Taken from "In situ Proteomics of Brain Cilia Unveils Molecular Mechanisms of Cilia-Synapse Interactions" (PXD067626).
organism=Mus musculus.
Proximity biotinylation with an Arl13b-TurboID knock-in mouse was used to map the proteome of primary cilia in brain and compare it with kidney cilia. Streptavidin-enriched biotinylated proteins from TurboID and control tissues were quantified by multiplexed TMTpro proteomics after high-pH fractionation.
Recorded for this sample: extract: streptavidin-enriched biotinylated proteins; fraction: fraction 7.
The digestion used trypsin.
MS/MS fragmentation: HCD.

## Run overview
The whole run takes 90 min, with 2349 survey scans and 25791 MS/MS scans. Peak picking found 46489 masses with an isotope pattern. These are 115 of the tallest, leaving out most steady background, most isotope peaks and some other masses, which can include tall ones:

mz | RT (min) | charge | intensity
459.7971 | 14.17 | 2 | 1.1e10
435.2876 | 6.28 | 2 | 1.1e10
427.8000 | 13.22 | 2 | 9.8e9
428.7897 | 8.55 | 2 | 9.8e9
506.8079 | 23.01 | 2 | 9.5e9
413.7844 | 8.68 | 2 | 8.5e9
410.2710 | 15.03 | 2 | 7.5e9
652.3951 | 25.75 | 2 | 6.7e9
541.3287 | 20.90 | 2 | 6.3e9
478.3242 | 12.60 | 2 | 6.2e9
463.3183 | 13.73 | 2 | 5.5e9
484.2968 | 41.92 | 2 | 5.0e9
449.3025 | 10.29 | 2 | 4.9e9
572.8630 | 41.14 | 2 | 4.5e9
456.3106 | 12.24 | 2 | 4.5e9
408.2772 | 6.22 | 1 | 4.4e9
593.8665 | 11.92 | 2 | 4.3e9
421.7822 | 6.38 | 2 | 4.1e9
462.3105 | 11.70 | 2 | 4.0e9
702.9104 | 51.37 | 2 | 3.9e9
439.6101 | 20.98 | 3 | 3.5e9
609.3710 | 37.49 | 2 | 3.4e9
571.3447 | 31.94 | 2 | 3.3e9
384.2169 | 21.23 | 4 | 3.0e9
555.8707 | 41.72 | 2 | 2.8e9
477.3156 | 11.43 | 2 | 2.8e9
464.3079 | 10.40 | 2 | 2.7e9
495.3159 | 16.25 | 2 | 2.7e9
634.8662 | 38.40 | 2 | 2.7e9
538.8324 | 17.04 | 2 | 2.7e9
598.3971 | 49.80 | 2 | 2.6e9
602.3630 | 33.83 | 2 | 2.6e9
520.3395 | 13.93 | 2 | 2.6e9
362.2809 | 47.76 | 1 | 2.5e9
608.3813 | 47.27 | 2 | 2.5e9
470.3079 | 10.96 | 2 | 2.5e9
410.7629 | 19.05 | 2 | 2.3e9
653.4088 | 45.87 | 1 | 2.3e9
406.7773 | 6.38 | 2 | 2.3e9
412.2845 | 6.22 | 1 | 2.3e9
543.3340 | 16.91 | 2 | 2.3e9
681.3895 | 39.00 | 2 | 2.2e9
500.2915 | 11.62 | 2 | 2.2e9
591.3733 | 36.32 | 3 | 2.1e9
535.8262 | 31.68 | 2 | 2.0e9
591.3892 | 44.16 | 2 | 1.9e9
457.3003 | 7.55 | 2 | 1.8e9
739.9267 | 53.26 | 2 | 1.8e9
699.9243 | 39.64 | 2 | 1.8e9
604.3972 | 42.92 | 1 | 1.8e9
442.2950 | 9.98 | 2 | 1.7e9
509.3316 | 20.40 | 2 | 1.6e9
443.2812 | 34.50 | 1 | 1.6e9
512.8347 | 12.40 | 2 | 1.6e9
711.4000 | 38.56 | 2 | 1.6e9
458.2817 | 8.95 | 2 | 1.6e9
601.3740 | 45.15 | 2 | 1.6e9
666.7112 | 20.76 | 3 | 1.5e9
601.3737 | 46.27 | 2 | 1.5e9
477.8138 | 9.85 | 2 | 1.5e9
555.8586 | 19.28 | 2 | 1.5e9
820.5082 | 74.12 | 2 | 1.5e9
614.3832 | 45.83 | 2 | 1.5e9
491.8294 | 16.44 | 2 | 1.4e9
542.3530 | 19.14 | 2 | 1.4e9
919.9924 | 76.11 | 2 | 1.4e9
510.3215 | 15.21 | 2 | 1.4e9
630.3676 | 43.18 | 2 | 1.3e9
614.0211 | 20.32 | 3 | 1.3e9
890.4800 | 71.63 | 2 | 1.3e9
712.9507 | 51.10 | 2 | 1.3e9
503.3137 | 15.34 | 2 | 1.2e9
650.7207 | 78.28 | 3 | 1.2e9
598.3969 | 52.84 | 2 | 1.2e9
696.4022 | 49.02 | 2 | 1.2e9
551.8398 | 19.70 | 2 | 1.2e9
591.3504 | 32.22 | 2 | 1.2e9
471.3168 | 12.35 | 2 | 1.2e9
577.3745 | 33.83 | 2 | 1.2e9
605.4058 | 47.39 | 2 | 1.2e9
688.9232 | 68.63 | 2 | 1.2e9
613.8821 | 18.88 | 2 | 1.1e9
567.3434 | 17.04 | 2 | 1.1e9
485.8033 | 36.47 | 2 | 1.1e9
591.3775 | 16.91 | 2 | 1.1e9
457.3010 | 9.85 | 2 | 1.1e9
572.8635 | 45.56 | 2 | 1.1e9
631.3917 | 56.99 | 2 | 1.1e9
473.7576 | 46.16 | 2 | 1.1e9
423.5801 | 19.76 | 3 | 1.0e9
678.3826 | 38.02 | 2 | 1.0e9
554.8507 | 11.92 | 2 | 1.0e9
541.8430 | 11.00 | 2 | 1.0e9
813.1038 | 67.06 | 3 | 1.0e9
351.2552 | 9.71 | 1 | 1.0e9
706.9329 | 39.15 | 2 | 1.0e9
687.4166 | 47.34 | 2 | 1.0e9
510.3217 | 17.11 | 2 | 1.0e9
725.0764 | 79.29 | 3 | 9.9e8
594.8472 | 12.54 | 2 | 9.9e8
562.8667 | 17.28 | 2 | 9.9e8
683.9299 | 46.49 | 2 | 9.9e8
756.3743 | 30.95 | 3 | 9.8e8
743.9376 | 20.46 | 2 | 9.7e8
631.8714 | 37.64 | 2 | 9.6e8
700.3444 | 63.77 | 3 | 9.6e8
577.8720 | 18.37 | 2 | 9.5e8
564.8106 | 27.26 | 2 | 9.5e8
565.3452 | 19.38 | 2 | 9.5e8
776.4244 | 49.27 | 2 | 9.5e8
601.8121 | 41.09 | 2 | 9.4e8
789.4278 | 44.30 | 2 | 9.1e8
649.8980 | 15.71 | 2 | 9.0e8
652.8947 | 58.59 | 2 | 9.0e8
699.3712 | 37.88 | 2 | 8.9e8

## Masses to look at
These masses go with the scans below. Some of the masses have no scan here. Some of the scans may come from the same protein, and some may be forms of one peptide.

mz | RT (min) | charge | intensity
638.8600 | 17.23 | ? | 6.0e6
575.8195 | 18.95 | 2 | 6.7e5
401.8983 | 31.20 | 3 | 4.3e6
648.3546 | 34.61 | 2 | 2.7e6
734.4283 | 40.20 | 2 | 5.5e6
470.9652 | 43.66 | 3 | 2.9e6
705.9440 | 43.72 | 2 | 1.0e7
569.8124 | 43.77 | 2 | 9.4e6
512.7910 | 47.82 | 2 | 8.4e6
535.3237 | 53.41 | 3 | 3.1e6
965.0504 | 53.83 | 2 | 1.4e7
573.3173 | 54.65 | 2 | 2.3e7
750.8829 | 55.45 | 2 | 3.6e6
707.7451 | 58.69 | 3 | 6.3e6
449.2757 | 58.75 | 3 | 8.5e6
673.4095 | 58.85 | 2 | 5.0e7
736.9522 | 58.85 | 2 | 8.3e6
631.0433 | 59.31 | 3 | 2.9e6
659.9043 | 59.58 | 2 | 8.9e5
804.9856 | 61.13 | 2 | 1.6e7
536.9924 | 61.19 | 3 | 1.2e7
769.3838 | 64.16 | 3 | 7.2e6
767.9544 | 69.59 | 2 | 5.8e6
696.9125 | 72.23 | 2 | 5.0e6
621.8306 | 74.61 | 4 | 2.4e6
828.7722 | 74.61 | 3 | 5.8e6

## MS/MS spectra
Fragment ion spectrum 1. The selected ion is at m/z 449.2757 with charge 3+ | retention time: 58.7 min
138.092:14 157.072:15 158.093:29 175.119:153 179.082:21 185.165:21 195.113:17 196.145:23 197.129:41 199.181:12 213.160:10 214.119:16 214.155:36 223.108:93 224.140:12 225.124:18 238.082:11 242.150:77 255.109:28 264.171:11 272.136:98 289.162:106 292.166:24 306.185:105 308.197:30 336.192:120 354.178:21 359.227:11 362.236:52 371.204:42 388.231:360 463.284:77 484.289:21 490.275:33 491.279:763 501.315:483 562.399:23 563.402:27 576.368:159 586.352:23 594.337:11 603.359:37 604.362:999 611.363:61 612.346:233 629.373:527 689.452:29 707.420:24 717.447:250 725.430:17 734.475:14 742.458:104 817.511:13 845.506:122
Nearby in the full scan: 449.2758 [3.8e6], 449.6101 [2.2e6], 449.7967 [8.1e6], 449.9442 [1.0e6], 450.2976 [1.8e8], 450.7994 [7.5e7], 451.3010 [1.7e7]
Peak labels: 158.093: y1-NH3, 175.119: y1, 185.165: internal IV-CO, 213.160: internal IV, 214.119: internal VN, 214.155: internal LQ-CO, 242.150: internal LQ, 272.136: y2-NH3, 289.162: y2, 362.236: b1, 371.204: y3-NH3, 388.231: y3, 463.284: a2, 484.289: y4-NH3, 491.279: b2, 501.315: y4, 576.368: a3, 586.352: b3-H2O, 604.362: b3, 612.346: y5-NH3, 629.373: y5, 689.452: a4, 717.447: b4, 725.430: y6-NH3, 742.458: y6, 817.511: a5, 845.506: b5
ID: [TMTpro]-GEILQIVNR (99%)

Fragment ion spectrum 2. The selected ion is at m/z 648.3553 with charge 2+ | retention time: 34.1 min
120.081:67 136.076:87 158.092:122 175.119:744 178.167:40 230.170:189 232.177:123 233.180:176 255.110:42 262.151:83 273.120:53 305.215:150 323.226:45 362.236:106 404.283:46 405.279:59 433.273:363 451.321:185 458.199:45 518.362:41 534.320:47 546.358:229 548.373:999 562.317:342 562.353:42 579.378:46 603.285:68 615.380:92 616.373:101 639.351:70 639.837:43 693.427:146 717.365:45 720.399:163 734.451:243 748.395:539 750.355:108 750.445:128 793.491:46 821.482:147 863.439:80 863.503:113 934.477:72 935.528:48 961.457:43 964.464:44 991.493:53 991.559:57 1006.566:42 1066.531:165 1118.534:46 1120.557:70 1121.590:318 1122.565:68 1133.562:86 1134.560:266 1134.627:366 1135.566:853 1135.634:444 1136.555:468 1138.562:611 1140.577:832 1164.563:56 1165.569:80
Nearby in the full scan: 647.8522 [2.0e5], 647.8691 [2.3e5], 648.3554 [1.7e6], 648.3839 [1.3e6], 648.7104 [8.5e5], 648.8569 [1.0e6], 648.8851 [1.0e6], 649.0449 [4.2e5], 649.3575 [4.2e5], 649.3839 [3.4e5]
Peak labels: 120.081: imm F, 158.092: y1-NH3, 175.119: y1, 273.120: y2-NH3, 305.215: cleaved tag, 362.236: b1, 405.279: a2, 433.273: b2, 458.199: y4-NH3, 518.362: a3, 546.358: b3, 603.285: y6, 639.351: prec-H2O^2, 639.837: prec-NH3^2, 693.427: b4, 750.355: y7, 750.445: b5, 793.491: a6, 821.482: b6, 863.439: y8, 934.477: y9, 935.528: b7, 1006.566: b8, 1121.590: b9
ID: [TMTpro]-GALFGANAN[Deamidated]R (99%)

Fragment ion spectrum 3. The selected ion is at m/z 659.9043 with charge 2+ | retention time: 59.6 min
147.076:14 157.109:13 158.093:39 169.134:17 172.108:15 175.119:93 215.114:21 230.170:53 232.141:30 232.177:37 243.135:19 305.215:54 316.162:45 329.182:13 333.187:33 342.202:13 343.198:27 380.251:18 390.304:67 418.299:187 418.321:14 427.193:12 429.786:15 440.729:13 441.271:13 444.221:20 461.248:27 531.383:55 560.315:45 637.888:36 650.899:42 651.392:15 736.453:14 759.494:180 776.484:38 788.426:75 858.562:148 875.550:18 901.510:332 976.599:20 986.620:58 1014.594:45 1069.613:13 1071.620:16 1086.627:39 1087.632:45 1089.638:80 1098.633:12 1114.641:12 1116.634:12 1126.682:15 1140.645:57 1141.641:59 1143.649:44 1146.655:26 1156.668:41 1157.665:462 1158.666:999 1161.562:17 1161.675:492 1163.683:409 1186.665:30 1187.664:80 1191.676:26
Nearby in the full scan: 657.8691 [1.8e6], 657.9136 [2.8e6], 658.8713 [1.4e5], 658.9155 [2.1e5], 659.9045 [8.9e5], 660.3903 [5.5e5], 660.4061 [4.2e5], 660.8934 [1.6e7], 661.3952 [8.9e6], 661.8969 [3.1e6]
Peak labels: 157.109: y1-H2O, 158.093: y1-NH3, 175.119: y1, 215.114: y2-NH3, 232.141: y2, 305.215: cleaved tag, 316.162: y3-NH3, 329.182: internal VQT, 333.187: y3, 342.202: internal LEV, 390.304: a1, 418.299: b1, 441.271: internal LEVV, 444.221: y4-NH3, 461.248: y4, 531.383: b2, 560.315: y5, 650.899: prec-H2O^2, 651.392: prec-NH3^2, 759.494: b4, 788.426: y7, 858.562: b5, 901.510: y8, 986.620: b6, 1126.682: b8-H2O
ID: [TMTpro]-ILEVVQTGR (99%)

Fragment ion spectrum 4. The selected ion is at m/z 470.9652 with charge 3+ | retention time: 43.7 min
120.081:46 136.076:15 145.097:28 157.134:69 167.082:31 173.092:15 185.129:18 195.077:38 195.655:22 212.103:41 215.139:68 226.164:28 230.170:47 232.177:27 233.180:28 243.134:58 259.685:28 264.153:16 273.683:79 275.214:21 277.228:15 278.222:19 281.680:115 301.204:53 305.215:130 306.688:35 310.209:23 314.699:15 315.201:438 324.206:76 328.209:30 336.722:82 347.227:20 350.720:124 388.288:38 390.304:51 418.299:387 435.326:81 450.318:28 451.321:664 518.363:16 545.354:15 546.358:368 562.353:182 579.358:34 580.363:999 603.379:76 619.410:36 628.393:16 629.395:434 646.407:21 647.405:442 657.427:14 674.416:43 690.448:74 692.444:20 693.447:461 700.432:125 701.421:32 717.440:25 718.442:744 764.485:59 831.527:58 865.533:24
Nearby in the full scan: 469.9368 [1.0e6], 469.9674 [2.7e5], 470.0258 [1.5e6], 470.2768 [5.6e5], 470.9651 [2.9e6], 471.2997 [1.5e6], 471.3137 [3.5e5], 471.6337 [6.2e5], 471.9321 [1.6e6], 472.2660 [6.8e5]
Peak labels: 145.097: internal TA-CO, 157.134: internal AI-CO, 173.092: internal TA, 185.129: internal AI, 215.139: internal IE-CO, 226.164: y1^2, 243.134: internal IE, 281.680: y2-H2O^2, 305.215: cleaved tag, 347.227: y3^2, 390.304: a1, 418.299: b1, 451.321: y1, 518.363: a2, 546.358: b2, 562.353: y2-H2O, 580.363: y2, 619.410: a3, 629.395: b3-H2O, 647.405: b3, 690.448: a4, 693.447: y3, 700.432: b4-H2O, 701.421: b4-NH3, 718.442: b4, 764.485: y4, 831.527: b5, 865.533: y5
ID: [TMTpro]-LQTAIEK[TMTpro] (98%)

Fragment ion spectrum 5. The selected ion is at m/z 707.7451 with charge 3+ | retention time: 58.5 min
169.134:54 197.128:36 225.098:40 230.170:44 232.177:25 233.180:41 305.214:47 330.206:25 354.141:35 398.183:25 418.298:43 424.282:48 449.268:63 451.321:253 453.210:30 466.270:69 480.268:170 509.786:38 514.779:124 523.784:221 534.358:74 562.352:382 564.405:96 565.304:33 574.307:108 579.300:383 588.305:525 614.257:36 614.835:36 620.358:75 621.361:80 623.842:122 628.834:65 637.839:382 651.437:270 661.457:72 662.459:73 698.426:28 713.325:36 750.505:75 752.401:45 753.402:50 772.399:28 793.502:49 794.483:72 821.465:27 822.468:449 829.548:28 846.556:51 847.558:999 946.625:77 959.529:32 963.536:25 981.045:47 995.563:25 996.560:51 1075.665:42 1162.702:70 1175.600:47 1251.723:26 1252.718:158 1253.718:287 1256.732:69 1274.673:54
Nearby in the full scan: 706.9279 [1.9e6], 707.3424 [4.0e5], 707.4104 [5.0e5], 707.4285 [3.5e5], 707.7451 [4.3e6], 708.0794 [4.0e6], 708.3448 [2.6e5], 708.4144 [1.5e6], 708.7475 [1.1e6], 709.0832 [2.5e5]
Peak labels: 169.134: internal VP-CO, 197.128: internal VP, 225.098: internal HS, 305.214: cleaved tag, 354.141: internal HSE, 398.183: internal PYH, 424.282: y5^2, 449.268: b2, 451.321: y1, 453.210: internal HSEV, 480.268: b6^2, 514.779: b7-H2O^2, 523.784: b7^2, 534.358: a3, 562.352: b3, 564.405: y2, 579.300: b8-H2O^2, 588.305: b8^2, 614.257: internal PYHSE, 628.834: b9-H2O^2, 637.839: b9^2, 651.437: y3, 713.325: internal PYHSEV, 750.505: y4, 822.468: b5, 829.548: y5-H2O, 847.558: y5, 946.625: y6, 959.529: b6, 1075.665: y7, 1162.702: y8, 1175.600: b8, 1274.673: b9
ID: [TMTpro]-SGIPYHSEVPVSLK[TMTpro] (99%)

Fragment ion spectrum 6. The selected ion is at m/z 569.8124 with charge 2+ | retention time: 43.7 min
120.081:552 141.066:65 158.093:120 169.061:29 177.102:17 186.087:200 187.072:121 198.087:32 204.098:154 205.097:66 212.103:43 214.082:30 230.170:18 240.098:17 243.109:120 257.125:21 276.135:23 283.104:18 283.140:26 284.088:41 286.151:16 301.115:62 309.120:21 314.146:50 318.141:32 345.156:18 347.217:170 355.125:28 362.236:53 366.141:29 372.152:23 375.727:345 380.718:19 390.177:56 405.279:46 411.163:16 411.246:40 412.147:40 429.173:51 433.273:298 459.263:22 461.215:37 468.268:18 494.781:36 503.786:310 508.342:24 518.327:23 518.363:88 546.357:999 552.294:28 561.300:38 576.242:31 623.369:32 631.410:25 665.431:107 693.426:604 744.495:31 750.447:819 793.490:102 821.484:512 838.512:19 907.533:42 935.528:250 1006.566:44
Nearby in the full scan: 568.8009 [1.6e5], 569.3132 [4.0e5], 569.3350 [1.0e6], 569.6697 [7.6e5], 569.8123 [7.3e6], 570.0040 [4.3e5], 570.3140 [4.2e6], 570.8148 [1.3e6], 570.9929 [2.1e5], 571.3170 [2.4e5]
Compared with scan 2, the neutral mass is about 157.09 Da lighter. Shared peaks include scan 2's b1, b2, b3, b4, b5, b6, b7 and b8.
Peak labels: 120.081: imm F, 177.102: internal FG-CO, 186.087: y2-H2O, 187.072: y2-NH3, 204.098: y2, 205.097: internal FG, 243.109: internal GAN, 257.125: internal ANA, 276.135: internal FGA, 301.115: y3-NH3, 314.146: internal GANA, 318.141: y3, 362.236: b1, 372.152: y4-NH3, 390.177: internal FGAN, 405.279: a2, 429.173: y5-NH3, 433.273: b2, 518.363: a3, 546.357: b3, 561.300: prec-NH3^2, 576.242: y6-NH3, 665.431: a4, 693.426: b4, 750.447: b5, 793.490: a6, 821.484: b6, 907.533: a7, 935.528: b7, 1006.566: b8
ID: [TMTpro]-GALFGANAN (99%)

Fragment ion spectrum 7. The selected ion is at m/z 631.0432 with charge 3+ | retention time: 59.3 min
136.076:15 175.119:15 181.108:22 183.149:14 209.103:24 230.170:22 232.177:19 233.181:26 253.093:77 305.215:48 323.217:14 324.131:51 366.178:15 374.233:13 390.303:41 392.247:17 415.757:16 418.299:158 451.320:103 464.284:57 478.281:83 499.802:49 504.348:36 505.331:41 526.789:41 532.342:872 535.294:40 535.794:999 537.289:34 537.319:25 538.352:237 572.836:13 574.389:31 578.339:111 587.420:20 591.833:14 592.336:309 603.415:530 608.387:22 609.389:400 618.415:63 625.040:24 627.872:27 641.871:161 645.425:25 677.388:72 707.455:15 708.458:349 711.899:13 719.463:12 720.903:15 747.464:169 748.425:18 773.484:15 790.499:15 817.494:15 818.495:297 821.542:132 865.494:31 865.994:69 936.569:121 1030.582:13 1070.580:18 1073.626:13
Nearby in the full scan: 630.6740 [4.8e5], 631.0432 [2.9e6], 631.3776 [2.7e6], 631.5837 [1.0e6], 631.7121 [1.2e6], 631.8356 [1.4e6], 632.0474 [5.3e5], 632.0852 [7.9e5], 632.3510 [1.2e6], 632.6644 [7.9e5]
Peak labels: 181.108: internal AH-CO, 209.103: internal AH, 253.093: internal HD, 305.215: cleaved tag, 324.131: internal AHD, 366.178: internal HDI, 392.247: b1, 451.320: y1, 478.281: b6^2, 505.331: b2, 526.789: b7-H2O^2, 535.794: b7^2, 537.319: y7^2, 538.352: y2, 572.836: y8^2, 592.336: b8^2, 609.389: y3, 618.415: b3, 625.040: prec-H2O^3, 641.871: b9^2, 677.388: b10^2, 708.458: y4, 711.899: b11-H2O^2, 719.463: a4, 720.903: b11^2, 747.464: b4, 790.499: a5, 818.495: b5, 821.542: y5, 936.569: y6, 1070.580: b7, 1073.626: y7
ID: [TMTpro]-SLLEAHDIVASK[TMTpro] (99%)

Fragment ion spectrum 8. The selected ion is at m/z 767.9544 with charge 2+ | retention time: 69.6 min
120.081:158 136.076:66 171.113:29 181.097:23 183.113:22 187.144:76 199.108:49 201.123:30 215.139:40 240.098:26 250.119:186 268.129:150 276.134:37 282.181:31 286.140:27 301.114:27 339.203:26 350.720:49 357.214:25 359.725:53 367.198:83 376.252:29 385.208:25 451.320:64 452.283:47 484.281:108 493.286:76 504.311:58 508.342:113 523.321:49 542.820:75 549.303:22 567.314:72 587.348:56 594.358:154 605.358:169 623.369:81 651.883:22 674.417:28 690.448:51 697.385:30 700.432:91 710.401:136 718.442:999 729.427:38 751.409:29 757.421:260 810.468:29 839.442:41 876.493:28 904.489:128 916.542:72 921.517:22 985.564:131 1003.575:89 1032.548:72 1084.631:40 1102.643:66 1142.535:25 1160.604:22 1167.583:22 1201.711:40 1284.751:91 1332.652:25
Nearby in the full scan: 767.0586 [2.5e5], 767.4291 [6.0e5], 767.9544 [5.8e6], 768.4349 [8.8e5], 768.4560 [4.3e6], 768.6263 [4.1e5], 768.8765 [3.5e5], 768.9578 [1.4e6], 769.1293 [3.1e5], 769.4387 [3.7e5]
Peak labels: 215.139: y2-H2O, 268.129: internal PTS-H2O, 286.140: internal PTS, 376.252: b1, 385.208: internal PTSV, 484.281: internal PTSVV, 504.311: b2, 587.348: b3-H2O, 605.358: b3, 690.448: a4, 700.432: b4-H2O, 718.442: b4, 916.542: b6, 985.564: b7-H2O, 1003.575: b7, 1084.631: b8-H2O, 1102.643: b8, 1201.711: b9, 1284.751: b10-H2O
ID: [TMTpro]-AQTLPTSVVTIT (99%)

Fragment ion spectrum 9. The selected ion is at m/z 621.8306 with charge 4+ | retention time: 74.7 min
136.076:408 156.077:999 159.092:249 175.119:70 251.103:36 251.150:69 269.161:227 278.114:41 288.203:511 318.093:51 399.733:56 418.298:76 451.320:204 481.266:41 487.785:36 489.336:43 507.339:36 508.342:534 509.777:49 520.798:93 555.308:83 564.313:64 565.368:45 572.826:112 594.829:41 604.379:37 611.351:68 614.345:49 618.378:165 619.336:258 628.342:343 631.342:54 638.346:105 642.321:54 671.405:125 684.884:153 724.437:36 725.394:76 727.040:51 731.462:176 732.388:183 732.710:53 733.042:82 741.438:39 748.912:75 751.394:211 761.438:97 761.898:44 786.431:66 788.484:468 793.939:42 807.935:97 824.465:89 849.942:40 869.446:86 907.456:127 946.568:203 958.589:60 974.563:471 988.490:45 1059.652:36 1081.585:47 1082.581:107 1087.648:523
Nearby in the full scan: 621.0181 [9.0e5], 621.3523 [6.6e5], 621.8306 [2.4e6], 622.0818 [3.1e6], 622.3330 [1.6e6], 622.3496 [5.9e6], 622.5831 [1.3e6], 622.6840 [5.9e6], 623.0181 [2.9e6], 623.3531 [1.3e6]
Peak labels: 136.076: imm Y, 159.092: imm W, 318.093: internal SDD, 399.733: b4^2, 451.320: y1, 508.342: y2, 520.798: b6^2, 555.308: b7-H2O^2, 564.313: b7^2, 604.379: b2, 619.336: b8-H2O^2, 628.342: b8^2, 671.405: y3, 684.884: b9^2, 741.438: b3, 748.912: b10^2, 786.431: y4, 849.942: b12^2, 907.456: b13^2, 988.490: y6
ID: [TMTpro]-WLHGLESQIQSDDYGK[TMTpro] (99%)

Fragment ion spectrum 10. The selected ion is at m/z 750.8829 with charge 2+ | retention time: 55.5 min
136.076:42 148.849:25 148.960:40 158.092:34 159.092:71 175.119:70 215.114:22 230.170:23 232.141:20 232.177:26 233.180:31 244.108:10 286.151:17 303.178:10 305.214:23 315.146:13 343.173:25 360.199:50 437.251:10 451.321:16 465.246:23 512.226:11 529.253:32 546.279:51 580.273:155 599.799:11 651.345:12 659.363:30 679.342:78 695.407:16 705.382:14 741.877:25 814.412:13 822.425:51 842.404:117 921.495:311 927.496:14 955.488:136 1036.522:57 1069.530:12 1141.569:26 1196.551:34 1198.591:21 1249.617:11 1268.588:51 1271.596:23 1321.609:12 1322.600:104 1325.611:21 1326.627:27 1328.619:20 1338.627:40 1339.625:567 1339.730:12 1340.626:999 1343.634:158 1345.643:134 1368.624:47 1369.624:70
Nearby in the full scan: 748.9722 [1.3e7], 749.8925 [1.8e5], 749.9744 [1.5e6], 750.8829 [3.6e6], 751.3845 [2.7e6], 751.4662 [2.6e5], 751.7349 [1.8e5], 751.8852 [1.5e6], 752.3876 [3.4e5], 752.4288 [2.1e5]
Peak labels: 136.076: imm Y, 158.092: y1-NH3, 159.092: imm W, 175.119: y1, 215.114: y2-NH3, 232.141: y2, 286.151: y3-NH3, 303.178: y3, 305.214: cleaved tag, 315.146: internal WGA, 343.173: y4-NH3, 360.199: y4, 437.251: a1, 465.246: b1, 529.253: y5-NH3, 546.279: y5, 580.273: b2, 651.345: a3, 659.363: y6, 679.342: b3, 741.877: prec-H2O^2, 814.412: a4, 822.425: y7, 842.404: b4, 921.495: y8, 927.496: a5, 955.488: b5, 1036.522: y9, 1141.569: b6, 1198.591: b7
ID: [TMTpro]-C[Carbamidomethyl]DVYLWGAGR (99%)

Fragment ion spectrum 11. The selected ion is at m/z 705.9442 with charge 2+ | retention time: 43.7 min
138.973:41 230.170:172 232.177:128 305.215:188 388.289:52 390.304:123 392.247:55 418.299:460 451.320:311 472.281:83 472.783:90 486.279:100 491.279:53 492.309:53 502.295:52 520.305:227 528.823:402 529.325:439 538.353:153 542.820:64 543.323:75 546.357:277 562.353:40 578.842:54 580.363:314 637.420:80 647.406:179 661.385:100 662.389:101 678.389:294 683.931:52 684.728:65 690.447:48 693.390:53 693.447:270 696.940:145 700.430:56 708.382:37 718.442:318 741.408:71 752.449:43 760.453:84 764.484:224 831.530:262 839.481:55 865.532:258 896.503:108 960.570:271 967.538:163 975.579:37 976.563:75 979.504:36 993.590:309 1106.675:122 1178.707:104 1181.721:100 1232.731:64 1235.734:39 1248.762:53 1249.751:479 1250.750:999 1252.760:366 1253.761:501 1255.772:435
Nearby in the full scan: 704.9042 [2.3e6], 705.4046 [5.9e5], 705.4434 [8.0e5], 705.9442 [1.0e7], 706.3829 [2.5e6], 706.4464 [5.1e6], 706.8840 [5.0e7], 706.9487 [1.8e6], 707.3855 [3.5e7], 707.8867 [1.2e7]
The same neutral mass as scan 4, at another charge and at about the same time. The peaks in common include that scan's b3, b4, b5, y1, y2, y3, y4 and y5.
Peak labels: 305.215: cleaved tag, 390.304: a1, 418.299: b1, 451.320: y1, 546.357: b2, 562.353: y2-H2O, 580.363: y2, 647.406: b3, 690.447: a4, 693.447: y3, 696.940: prec-H2O^2, 700.430: b4-H2O, 718.442: b4, 764.484: y4, 831.530: b5, 865.532: y5, 960.570: b6, 975.579: y6-H2O, 976.563: y6-NH3, 993.590: y6
ID: [TMTpro]-LQTAIEK[TMTpro] (98%)

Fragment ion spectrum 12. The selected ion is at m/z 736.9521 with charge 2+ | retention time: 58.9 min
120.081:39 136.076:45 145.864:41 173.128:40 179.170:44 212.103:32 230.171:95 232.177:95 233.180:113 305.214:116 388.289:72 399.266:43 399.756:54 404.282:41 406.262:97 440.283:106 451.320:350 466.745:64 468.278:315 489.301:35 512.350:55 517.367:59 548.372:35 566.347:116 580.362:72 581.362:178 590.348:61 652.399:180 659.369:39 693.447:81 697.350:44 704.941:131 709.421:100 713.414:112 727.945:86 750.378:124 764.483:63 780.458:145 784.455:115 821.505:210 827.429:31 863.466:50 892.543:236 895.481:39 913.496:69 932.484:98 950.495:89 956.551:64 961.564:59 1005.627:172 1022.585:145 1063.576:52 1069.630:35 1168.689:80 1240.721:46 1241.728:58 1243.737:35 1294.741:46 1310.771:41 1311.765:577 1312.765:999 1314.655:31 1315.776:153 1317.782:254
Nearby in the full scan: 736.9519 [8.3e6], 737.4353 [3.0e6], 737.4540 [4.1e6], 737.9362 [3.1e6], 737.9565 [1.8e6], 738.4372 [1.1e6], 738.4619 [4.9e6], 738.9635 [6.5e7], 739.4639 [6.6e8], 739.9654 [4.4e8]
Peak labels: 136.076: imm Y, 305.214: cleaved tag, 440.283: a1, 451.320: y1, 468.278: b1, 580.362: y2, 581.362: b2, 652.399: b3, 693.447: y3, 709.421: b4, 727.945: prec-H2O^2, 764.483: y4, 780.458: b5, 821.505: y5, 892.543: y6, 1005.627: y7, 1022.585: b7
ID: [TMTpro]-YLAGALEK[TMTpro] (99%)

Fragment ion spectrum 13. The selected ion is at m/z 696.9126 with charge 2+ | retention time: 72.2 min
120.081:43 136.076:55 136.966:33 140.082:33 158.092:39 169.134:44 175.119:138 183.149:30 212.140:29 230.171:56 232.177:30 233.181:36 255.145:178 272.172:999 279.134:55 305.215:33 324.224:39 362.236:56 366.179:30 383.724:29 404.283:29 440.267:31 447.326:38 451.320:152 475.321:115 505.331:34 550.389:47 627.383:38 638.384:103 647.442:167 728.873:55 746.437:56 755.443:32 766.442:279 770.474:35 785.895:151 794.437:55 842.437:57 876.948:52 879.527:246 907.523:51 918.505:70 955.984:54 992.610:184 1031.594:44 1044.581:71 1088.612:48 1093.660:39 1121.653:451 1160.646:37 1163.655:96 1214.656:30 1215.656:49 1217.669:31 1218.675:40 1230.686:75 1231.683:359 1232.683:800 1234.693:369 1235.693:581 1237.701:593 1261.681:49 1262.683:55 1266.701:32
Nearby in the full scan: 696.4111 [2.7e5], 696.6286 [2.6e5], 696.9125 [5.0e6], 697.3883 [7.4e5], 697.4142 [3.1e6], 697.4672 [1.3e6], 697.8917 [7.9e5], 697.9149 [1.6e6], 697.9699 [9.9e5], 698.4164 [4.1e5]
Peak labels: 136.076: imm Y, 158.092: y1-NH3, 175.119: y1, 255.145: y2-NH3, 272.172: y2, 305.215: cleaved tag, 362.236: b1, 447.326: a2, 475.321: b2, 627.383: y5, 638.384: b3, 755.443: y6, 766.442: b4, 879.527: b5, 918.505: y7, 992.610: b6, 1031.594: y8, 1093.660: a7, 1121.653: b7
ID: [TMTpro]-GLYQLLEPR (99%)

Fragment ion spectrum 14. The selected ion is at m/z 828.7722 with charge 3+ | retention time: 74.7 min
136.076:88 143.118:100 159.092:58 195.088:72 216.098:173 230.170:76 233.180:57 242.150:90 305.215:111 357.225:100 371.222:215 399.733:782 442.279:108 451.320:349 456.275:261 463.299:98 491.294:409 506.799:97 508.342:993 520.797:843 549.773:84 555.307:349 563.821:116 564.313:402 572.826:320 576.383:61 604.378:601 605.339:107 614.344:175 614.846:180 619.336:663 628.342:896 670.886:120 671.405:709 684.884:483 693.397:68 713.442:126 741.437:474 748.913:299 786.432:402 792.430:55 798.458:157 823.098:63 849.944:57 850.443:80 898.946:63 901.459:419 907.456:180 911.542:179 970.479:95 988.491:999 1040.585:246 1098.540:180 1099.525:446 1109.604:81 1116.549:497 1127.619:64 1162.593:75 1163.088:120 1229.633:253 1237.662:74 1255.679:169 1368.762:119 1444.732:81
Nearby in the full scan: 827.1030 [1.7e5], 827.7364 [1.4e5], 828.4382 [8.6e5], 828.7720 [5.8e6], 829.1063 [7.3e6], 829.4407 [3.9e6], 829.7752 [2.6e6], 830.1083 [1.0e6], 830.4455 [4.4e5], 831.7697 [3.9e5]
Same neutral mass as scan 9, at another charge and at about the same time. Shared peaks include scan 9's b10^2, b12^2, b13^2, y1, y2, y3, y4 and y6.
Peak labels: 136.076: imm Y, 159.092: imm W, 195.088: internal HG, 216.098: internal SQ, 242.150: internal QI, 305.215: cleaved tag, 371.222: b3^2, 399.733: b4^2, 451.320: y1, 456.275: b5^2, 463.299: a1, 491.294: b1, 508.342: y2, 520.797: b6^2, 549.773: y7-H2O^2, 555.307: b7-H2O^2, 564.313: b7^2, 576.383: a2, 604.378: b2, 619.336: b8-H2O^2, 628.342: b8^2, 671.405: y3, 684.884: b9^2, 713.442: a3, 741.437: b3, 748.913: b10^2, 786.432: y4, 792.430: b11^2, 798.458: b4, 823.098: prec-NH3^3, 849.944: b12^2, 850.443: b12^2 M+1, 898.946: b13-NH3^2, 901.459: y5, 907.456: b13^2, 911.542: b5, 970.479: y6-H2O, 988.491: y6, 1040.585: b6, 1098.540: y7-H2O, 1099.525: y7-NH3, 1109.604: b7-H2O, 1116.549: y7, 1127.619: b7, 1229.633: y8, 1237.662: b8-H2O, 1255.679: b8, 1368.762: b9, 1444.732: y10
ID: [TMTpro]-WLHGLESQIQSDDYGK[TMTpro] (99%)

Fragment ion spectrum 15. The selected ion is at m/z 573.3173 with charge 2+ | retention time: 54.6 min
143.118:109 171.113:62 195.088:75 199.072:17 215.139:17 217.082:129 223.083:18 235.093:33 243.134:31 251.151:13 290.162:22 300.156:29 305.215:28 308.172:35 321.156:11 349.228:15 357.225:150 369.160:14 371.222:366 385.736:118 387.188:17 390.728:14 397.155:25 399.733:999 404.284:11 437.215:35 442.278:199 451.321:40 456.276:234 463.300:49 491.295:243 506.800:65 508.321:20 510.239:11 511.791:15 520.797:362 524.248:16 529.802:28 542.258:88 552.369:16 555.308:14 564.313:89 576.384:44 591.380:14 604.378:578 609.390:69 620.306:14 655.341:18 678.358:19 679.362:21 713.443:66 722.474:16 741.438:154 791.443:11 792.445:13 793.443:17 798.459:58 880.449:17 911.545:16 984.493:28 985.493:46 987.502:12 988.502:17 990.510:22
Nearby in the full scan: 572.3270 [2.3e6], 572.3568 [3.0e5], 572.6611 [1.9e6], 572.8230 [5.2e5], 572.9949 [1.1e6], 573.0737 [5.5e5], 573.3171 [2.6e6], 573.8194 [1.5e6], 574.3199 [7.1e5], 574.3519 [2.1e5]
Compared with scan 9, this peptide measures about 1338.67 Da lighter. The peaks in common include that scan's b2, b3, b4^2 and b6^2.
Peak labels: 143.118: internal GL-CO, 171.113: internal GL, 195.088: internal HG, 215.139: internal LE-CO, 217.082: y2-H2O, 235.093: y2, 243.134: internal LE, 251.151: internal LH, 300.156: internal GLE, 305.215: cleaved tag, 308.172: internal LHG, 387.188: y4-H2O, 390.728: b4-H2O^2, 399.733: b4^2, 437.215: internal HGLE, 456.276: b5^2, 463.300: a1, 491.295: b1, 511.791: b6-H2O^2, 520.797: b6^2, 524.248: y5-H2O, 542.258: y5, 564.313: prec-H2O^2, 576.384: a2, 604.378: b2, 655.341: y6, 713.443: a3, 741.438: b3, 798.459: b4, 911.545: b5
ID: [TMTpro]-WLHGLES (98%)

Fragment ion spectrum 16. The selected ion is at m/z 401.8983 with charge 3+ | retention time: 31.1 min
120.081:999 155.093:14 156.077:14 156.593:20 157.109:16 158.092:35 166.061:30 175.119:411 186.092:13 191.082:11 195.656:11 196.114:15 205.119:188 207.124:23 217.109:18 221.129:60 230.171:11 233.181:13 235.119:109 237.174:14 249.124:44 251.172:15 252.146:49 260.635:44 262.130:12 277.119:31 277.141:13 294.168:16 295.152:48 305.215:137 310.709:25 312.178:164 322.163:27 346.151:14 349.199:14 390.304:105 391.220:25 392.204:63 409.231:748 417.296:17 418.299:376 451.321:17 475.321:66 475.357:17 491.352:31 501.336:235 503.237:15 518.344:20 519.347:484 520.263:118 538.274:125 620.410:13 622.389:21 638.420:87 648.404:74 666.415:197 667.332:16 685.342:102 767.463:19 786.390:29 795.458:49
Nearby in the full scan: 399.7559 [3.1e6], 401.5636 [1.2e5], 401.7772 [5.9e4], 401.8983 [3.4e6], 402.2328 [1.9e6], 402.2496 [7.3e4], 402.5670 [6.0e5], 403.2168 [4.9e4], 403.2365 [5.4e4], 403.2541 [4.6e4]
Peak labels: 120.081: imm F, 156.593: y2^2, 157.109: y1-H2O, 158.092: y1-NH3, 175.119: y1, 205.119: y3^2, 207.124: internal PH-CO, 221.129: internal TF-CO, 235.119: internal PH, 249.124: internal TF, 260.635: y4-H2O^2, 277.119: internal FE, 294.168: y2-H2O, 295.152: y2-NH3, 305.215: cleaved tag, 312.178: y2, 390.304: a1, 391.220: y3-H2O, 392.204: y3-NH3, 409.231: y3, 418.299: b1, 491.352: a2, 501.336: b2-H2O, 519.347: b2, 520.263: y4-H2O, 538.274: y4, 638.420: a3, 648.404: b3-H2O, 666.415: b3, 667.332: y5-H2O, 685.342: y5, 767.463: a4, 786.390: y6, 795.458: b4
ID: [TMTpro]-LTFEPHR (99%)

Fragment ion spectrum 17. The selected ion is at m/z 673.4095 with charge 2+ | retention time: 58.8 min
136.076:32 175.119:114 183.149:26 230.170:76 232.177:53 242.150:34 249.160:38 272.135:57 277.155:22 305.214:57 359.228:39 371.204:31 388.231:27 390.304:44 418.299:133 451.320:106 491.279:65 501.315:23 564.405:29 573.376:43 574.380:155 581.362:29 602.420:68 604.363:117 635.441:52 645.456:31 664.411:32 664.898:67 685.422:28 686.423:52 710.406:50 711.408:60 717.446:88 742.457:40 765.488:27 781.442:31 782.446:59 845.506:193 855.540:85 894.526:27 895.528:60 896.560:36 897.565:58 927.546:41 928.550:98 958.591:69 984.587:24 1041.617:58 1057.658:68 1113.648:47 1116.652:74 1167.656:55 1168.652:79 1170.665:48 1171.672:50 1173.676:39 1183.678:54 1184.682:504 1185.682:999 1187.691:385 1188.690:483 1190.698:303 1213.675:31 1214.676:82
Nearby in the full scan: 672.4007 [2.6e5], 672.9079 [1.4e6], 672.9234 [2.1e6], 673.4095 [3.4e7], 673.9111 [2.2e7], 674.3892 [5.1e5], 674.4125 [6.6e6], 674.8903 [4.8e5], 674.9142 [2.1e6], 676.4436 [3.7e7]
The same neutral mass as scan 1, at another charge and at about the same time. The peaks in common include that scan's b2, b3, b4, b5, y1, y3, y4 and y6.
Peak labels: 175.119: y1, 272.135: y2-NH3, 305.214: cleaved tag, 371.204: y3-NH3, 388.231: y3, 491.279: b2, 501.315: y4, 604.363: b3, 664.411: prec-H2O^2, 664.898: prec-NH3^2, 717.446: b4, 742.457: y6, 845.506: b5, 855.540: y7, 958.591: b6, 984.587: y8, 1057.658: b7
ID: [TMTpro]-GEILQIVNR (99%)

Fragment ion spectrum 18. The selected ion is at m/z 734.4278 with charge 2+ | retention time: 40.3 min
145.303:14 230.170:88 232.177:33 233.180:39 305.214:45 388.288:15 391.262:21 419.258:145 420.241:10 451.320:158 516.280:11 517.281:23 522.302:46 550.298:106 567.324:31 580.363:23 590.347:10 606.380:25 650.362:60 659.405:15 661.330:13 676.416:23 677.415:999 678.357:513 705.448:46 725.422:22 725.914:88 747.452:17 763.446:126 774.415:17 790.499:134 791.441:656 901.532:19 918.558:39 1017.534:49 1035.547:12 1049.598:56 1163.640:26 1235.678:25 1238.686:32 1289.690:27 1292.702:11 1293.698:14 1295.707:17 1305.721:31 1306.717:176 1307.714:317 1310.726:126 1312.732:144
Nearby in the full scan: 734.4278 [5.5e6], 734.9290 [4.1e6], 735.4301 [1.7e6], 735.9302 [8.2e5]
Peak labels: 305.214: cleaved tag, 391.262: a1, 419.258: b1, 451.320: y1, 522.302: a2, 550.298: b2, 580.363: y2, 650.362: a3, 659.405: y3-H2O, 661.330: b3-NH3, 677.415: y3, 678.357: b3, 725.422: prec-H2O^2, 725.914: prec-NH3^2, 763.446: a4, 774.415: b4-NH3, 790.499: y4, 791.441: b4, 901.532: y5-NH3, 918.558: y5, 1017.534: b6, 1049.598: y6
ID: [TMTpro]-NMQIPEK[TMTpro] (99%)

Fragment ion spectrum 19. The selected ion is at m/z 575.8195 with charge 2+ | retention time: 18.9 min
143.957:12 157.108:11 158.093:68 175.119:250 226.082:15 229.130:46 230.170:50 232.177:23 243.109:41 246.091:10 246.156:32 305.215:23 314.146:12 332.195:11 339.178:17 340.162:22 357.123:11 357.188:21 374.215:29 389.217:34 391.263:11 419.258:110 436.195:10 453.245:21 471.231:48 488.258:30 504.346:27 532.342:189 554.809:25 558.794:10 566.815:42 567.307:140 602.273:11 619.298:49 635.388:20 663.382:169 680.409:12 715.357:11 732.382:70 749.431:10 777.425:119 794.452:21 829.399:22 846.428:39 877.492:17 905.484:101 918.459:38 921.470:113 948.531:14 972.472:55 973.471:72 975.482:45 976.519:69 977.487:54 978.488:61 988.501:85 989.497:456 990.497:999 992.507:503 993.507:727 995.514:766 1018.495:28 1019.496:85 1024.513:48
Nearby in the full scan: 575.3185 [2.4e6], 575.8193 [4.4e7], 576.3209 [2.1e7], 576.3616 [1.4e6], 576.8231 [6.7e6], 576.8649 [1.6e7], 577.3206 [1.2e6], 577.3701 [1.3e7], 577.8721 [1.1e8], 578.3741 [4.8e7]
Peak labels: 157.108: y1-H2O, 158.093: y1-NH3, 175.119: y1, 229.130: y2-NH3, 246.156: y2, 305.215: cleaved tag, 314.146: internal NQA, 357.188: y3-NH3, 374.215: y3, 391.263: a1, 419.258: b1, 471.231: y4-NH3, 488.258: y4, 504.346: a2, 532.342: b2, 566.815: prec-H2O^2, 567.307: prec-NH3^2, 602.273: y5-NH3, 619.298: y5, 635.388: a3, 663.382: b3, 715.357: y6-NH3, 732.382: y6, 749.431: a4, 777.425: b4, 877.492: a5, 905.484: b5, 948.531: a6, 976.519: b6
ID: [TMTpro]-NLMNQAR (99%)

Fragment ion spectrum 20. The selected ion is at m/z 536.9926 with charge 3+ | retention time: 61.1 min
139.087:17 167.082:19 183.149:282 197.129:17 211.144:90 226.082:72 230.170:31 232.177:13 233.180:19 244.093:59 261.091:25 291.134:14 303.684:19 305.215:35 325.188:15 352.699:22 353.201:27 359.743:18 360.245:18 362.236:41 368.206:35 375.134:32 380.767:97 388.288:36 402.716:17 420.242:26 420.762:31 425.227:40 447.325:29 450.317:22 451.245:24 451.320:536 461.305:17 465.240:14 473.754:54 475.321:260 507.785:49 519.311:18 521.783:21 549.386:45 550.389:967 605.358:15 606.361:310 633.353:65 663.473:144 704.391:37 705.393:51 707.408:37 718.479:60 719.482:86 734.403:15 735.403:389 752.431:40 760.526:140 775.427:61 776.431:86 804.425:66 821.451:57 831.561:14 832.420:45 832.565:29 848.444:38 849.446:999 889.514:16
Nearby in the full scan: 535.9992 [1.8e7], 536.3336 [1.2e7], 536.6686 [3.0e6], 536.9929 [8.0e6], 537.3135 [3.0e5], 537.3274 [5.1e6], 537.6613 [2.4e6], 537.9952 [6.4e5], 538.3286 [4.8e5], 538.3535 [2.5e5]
Peak labels: 183.149: internal PI-CO, 211.144: internal PI, 226.082: internal EN-H2O, 244.093: internal EN, 261.091: internal ME, 305.215: cleaved tag, 325.188: internal NPI, 362.236: b1, 375.134: internal MEN, 380.767: y4^2, 447.325: a2, 451.320: y1, 475.321: b2, 550.389: y2, 606.361: b3, 663.473: y3, 707.408: a4, 735.403: b4, 760.526: y4, 821.451: a5, 832.420: b5-NH3, 849.446: b5
ID: [TMTpro]-GIMENPIVK[TMTpro] (99%)

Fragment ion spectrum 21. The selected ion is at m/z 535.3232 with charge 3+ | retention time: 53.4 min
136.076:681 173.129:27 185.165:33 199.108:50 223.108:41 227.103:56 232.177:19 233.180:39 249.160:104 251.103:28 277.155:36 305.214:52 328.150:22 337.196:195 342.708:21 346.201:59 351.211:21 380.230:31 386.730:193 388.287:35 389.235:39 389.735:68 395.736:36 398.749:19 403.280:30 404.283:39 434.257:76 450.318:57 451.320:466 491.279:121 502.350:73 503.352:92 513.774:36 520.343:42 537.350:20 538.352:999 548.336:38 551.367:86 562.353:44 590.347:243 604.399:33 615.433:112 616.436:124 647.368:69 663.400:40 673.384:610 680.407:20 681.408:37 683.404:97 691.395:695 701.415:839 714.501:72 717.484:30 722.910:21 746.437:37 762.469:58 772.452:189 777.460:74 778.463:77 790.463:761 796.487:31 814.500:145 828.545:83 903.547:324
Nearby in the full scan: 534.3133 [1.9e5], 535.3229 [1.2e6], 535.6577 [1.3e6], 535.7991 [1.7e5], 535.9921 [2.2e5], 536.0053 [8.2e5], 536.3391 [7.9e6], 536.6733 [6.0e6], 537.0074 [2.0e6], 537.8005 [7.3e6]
Peak labels: 136.076: imm Y, 223.108: internal YS-CO, 249.160: internal LY-CO, 251.103: internal YS, 277.155: internal LY, 305.214: cleaved tag, 351.211: y3^2, 398.749: y4-H2O^2, 434.257: b1, 451.320: y1, 491.279: b2, 520.343: y2-H2O, 538.352: y2, 548.336: y7-H2O^2, 562.353: a3, 590.347: b3, 663.400: a4, 673.384: b4-H2O, 683.404: y3-H2O, 691.395: b4, 701.415: y3, 762.469: a5, 772.452: b5-H2O, 790.463: b5, 796.487: y4-H2O, 814.500: y4, 903.547: b6
ID: [TMTpro]-EGVTVLYSK[TMTpro] (99%)

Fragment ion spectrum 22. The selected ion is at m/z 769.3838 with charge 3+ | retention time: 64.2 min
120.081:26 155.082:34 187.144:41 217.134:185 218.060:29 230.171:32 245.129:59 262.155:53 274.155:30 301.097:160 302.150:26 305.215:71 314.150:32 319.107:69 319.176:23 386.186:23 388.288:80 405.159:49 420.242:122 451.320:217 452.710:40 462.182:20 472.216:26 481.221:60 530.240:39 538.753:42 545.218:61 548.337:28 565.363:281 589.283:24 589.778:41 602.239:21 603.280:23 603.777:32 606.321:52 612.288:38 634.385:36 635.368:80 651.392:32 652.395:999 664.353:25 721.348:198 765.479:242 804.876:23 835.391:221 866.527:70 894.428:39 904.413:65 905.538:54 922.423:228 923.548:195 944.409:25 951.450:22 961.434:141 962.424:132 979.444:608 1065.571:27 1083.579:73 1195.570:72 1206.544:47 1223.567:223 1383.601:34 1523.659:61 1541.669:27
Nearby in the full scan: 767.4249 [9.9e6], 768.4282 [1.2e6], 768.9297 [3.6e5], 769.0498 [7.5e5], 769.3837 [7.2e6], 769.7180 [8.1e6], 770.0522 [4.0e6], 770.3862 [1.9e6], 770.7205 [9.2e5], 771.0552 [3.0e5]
Peak labels: 120.081: imm F, 155.082: internal GP, 217.134: internal PF-CO, 218.060: internal C[Carbamidomethyl]G, 245.129: internal PF, 301.097: internal C[Carbamidomethyl]GT-H2O, 302.150: internal GPF, 305.215: cleaved tag, 319.107: internal C[Carbamidomethyl]GT, 405.159: internal PFC[Carbamidomethyl], 420.242: b1, 451.320: y1, 462.182: internal GPFC[Carbamidomethyl], 548.337: y2-NH3, 565.363: y2, 606.321: b2, 634.385: y3-H2O, 635.368: y3-NH3, 652.395: y3, 664.353: y9^2, 721.348: b3, 765.479: y4, 835.391: b4, 866.527: y5, 894.428: a5, 904.413: b5-H2O, 905.538: y6-H2O, 922.423: b5, 923.548: y6, 951.450: a6, 961.434: b6-H2O, 962.424: b6-NH3, 979.444: b6, 1065.571: y7-H2O, 1083.579: y7, 1195.570: a8, 1206.544: b8-NH3, 1223.567: b8, 1383.601: b9, 1523.659: b11-H2O, 1541.669: b11
ID: [TMTpro]-DWDNSGPFC[Carbamidomethyl]GTISNK[TMTpro] (99%)

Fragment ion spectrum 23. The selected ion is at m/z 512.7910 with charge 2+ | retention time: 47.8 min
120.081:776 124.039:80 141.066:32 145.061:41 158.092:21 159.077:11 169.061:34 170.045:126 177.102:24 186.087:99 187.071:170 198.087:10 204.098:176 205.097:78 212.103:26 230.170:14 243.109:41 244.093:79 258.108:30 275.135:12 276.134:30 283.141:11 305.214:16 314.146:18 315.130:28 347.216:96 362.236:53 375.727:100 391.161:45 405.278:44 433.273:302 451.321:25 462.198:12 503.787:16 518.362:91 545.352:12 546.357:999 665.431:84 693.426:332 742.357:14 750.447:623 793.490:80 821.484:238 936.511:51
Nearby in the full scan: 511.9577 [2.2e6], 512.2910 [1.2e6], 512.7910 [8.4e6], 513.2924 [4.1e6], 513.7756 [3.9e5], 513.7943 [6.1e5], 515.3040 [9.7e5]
Compared with scan 6, this peptide measures about 114.04 Da lighter. Shared peaks include that scan's b1, b2, b3, b4, b5 and b6. Shifted by that mass: that scan's y3 to 204.098 (y2 here).
Peak labels: 120.081: imm F, 177.102: internal FG-CO, 186.087: y2-H2O, 187.071: y2-NH3, 204.098: y2, 205.097: internal FG, 243.109: internal GAN, 258.108: y3-NH3, 275.135: y3, 276.134: internal FGA, 305.214: cleaved tag, 314.146: y4-H2O, 315.130: y4-NH3, 362.236: b1, 405.278: a2, 433.273: b2, 462.198: y5-NH3, 503.787: prec-H2O^2, 518.362: a3, 546.357: b3, 665.431: a4, 693.426: b4, 750.447: b5, 793.490: a6, 821.484: b6
ID: [TMTpro]-GALFGANA (99%)

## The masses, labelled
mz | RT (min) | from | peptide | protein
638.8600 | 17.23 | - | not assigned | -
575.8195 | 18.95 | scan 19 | [TMTpro]-NLMNQAR | Atp6v1e1
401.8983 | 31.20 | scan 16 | [TMTpro]-LTFEPHR | Herc1
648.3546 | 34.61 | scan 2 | [TMTpro]-GALFGANAN[Deamidated]R | Atp6v1e1
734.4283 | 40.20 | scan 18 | [TMTpro]-NMQIPEK[TMTpro] | Sptbn1
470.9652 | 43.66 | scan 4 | [TMTpro]-LQTAIEK[TMTpro] | Pals2 (or a close relative)
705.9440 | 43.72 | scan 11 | [TMTpro]-LQTAIEK[TMTpro] | Pals2 (or a close relative)
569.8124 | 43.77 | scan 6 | [TMTpro]-GALFGANAN | Atp6v1e1
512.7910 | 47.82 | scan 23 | [TMTpro]-GALFGANA | Atp6v1e1
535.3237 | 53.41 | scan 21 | [TMTpro]-EGVTVLYSK[TMTpro] | Herc1
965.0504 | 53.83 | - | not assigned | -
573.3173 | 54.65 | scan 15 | [TMTpro]-WLHGLES | Sptbn1
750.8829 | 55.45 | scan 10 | [TMTpro]-C[Carbamidomethyl]DVYLWGAGR | Herc1
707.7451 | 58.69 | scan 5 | [TMTpro]-SGIPYHSEVPVSLK[TMTpro] | Sptbn1
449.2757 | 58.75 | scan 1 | [TMTpro]-GEILQIVNR | Pals2
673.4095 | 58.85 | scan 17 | [TMTpro]-GEILQIVNR | Pals2
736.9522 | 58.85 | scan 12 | [TMTpro]-YLAGALEK[TMTpro] | Herc1
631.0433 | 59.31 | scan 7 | [TMTpro]-SLLEAHDIVASK[TMTpro] | Pals2
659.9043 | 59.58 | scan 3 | [TMTpro]-ILEVVQTGR | Pals2
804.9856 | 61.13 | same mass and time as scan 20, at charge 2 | [TMTpro]-GIMENPIVK[TMTpro] | Pals2
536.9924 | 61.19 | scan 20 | [TMTpro]-GIMENPIVK[TMTpro] | Pals2
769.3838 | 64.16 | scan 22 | [TMTpro]-DWDNSGPFC[Carbamidomethyl]GTISNK[TMTpro] | Pals2
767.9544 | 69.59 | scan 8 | [TMTpro]-AQTLPTSVVTIT | Sptbn1
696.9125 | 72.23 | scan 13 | [TMTpro]-GLYQLLEPR | Atp6v1e1
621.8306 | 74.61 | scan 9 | [TMTpro]-WLHGLESQIQSDDYGK[TMTpro] | Sptbn1
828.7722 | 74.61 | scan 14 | [TMTpro]-WLHGLESQIQSDDYGK[TMTpro] | Sptbn1

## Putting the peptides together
- Scans 1, 3, 4, 7, 11, 17, 20 and 22: 6 peptides of Protein PALS2 (Pals2, Q9JLB0). These scans cover residues 27-35, 91-102, 259-267, 303-317, 435-443 and 533-539 of its 553 residues. 1 of the peptides could also come from a close relative.
- Scans 2, 6, 13, 19 and 23: 5 peptides of V-type proton ATPase subunit E 1 (Atp6v1e1, P50518). These scans cover residues 74-80, 123-131 and 213-222 of its 226 residues.
- Scans 5, 8, 9, 14, 15 and 18: 5 peptides of Spectrin beta chain, non-erythrocytic 1 (Sptbn1, Q62261). These scans cover residues 874-880, 1395-1410, 2244-2257 and 2325-2336 of its 2363 residues.
- Scans 10, 12, 16 and 21: 4 peptides of HECT-type E3 ubiquitin transferase (Herc1, E9PZP8). These scans cover residues 32-40, 449-455, 3498-3505 and 3995-4004 of its 4859 residues.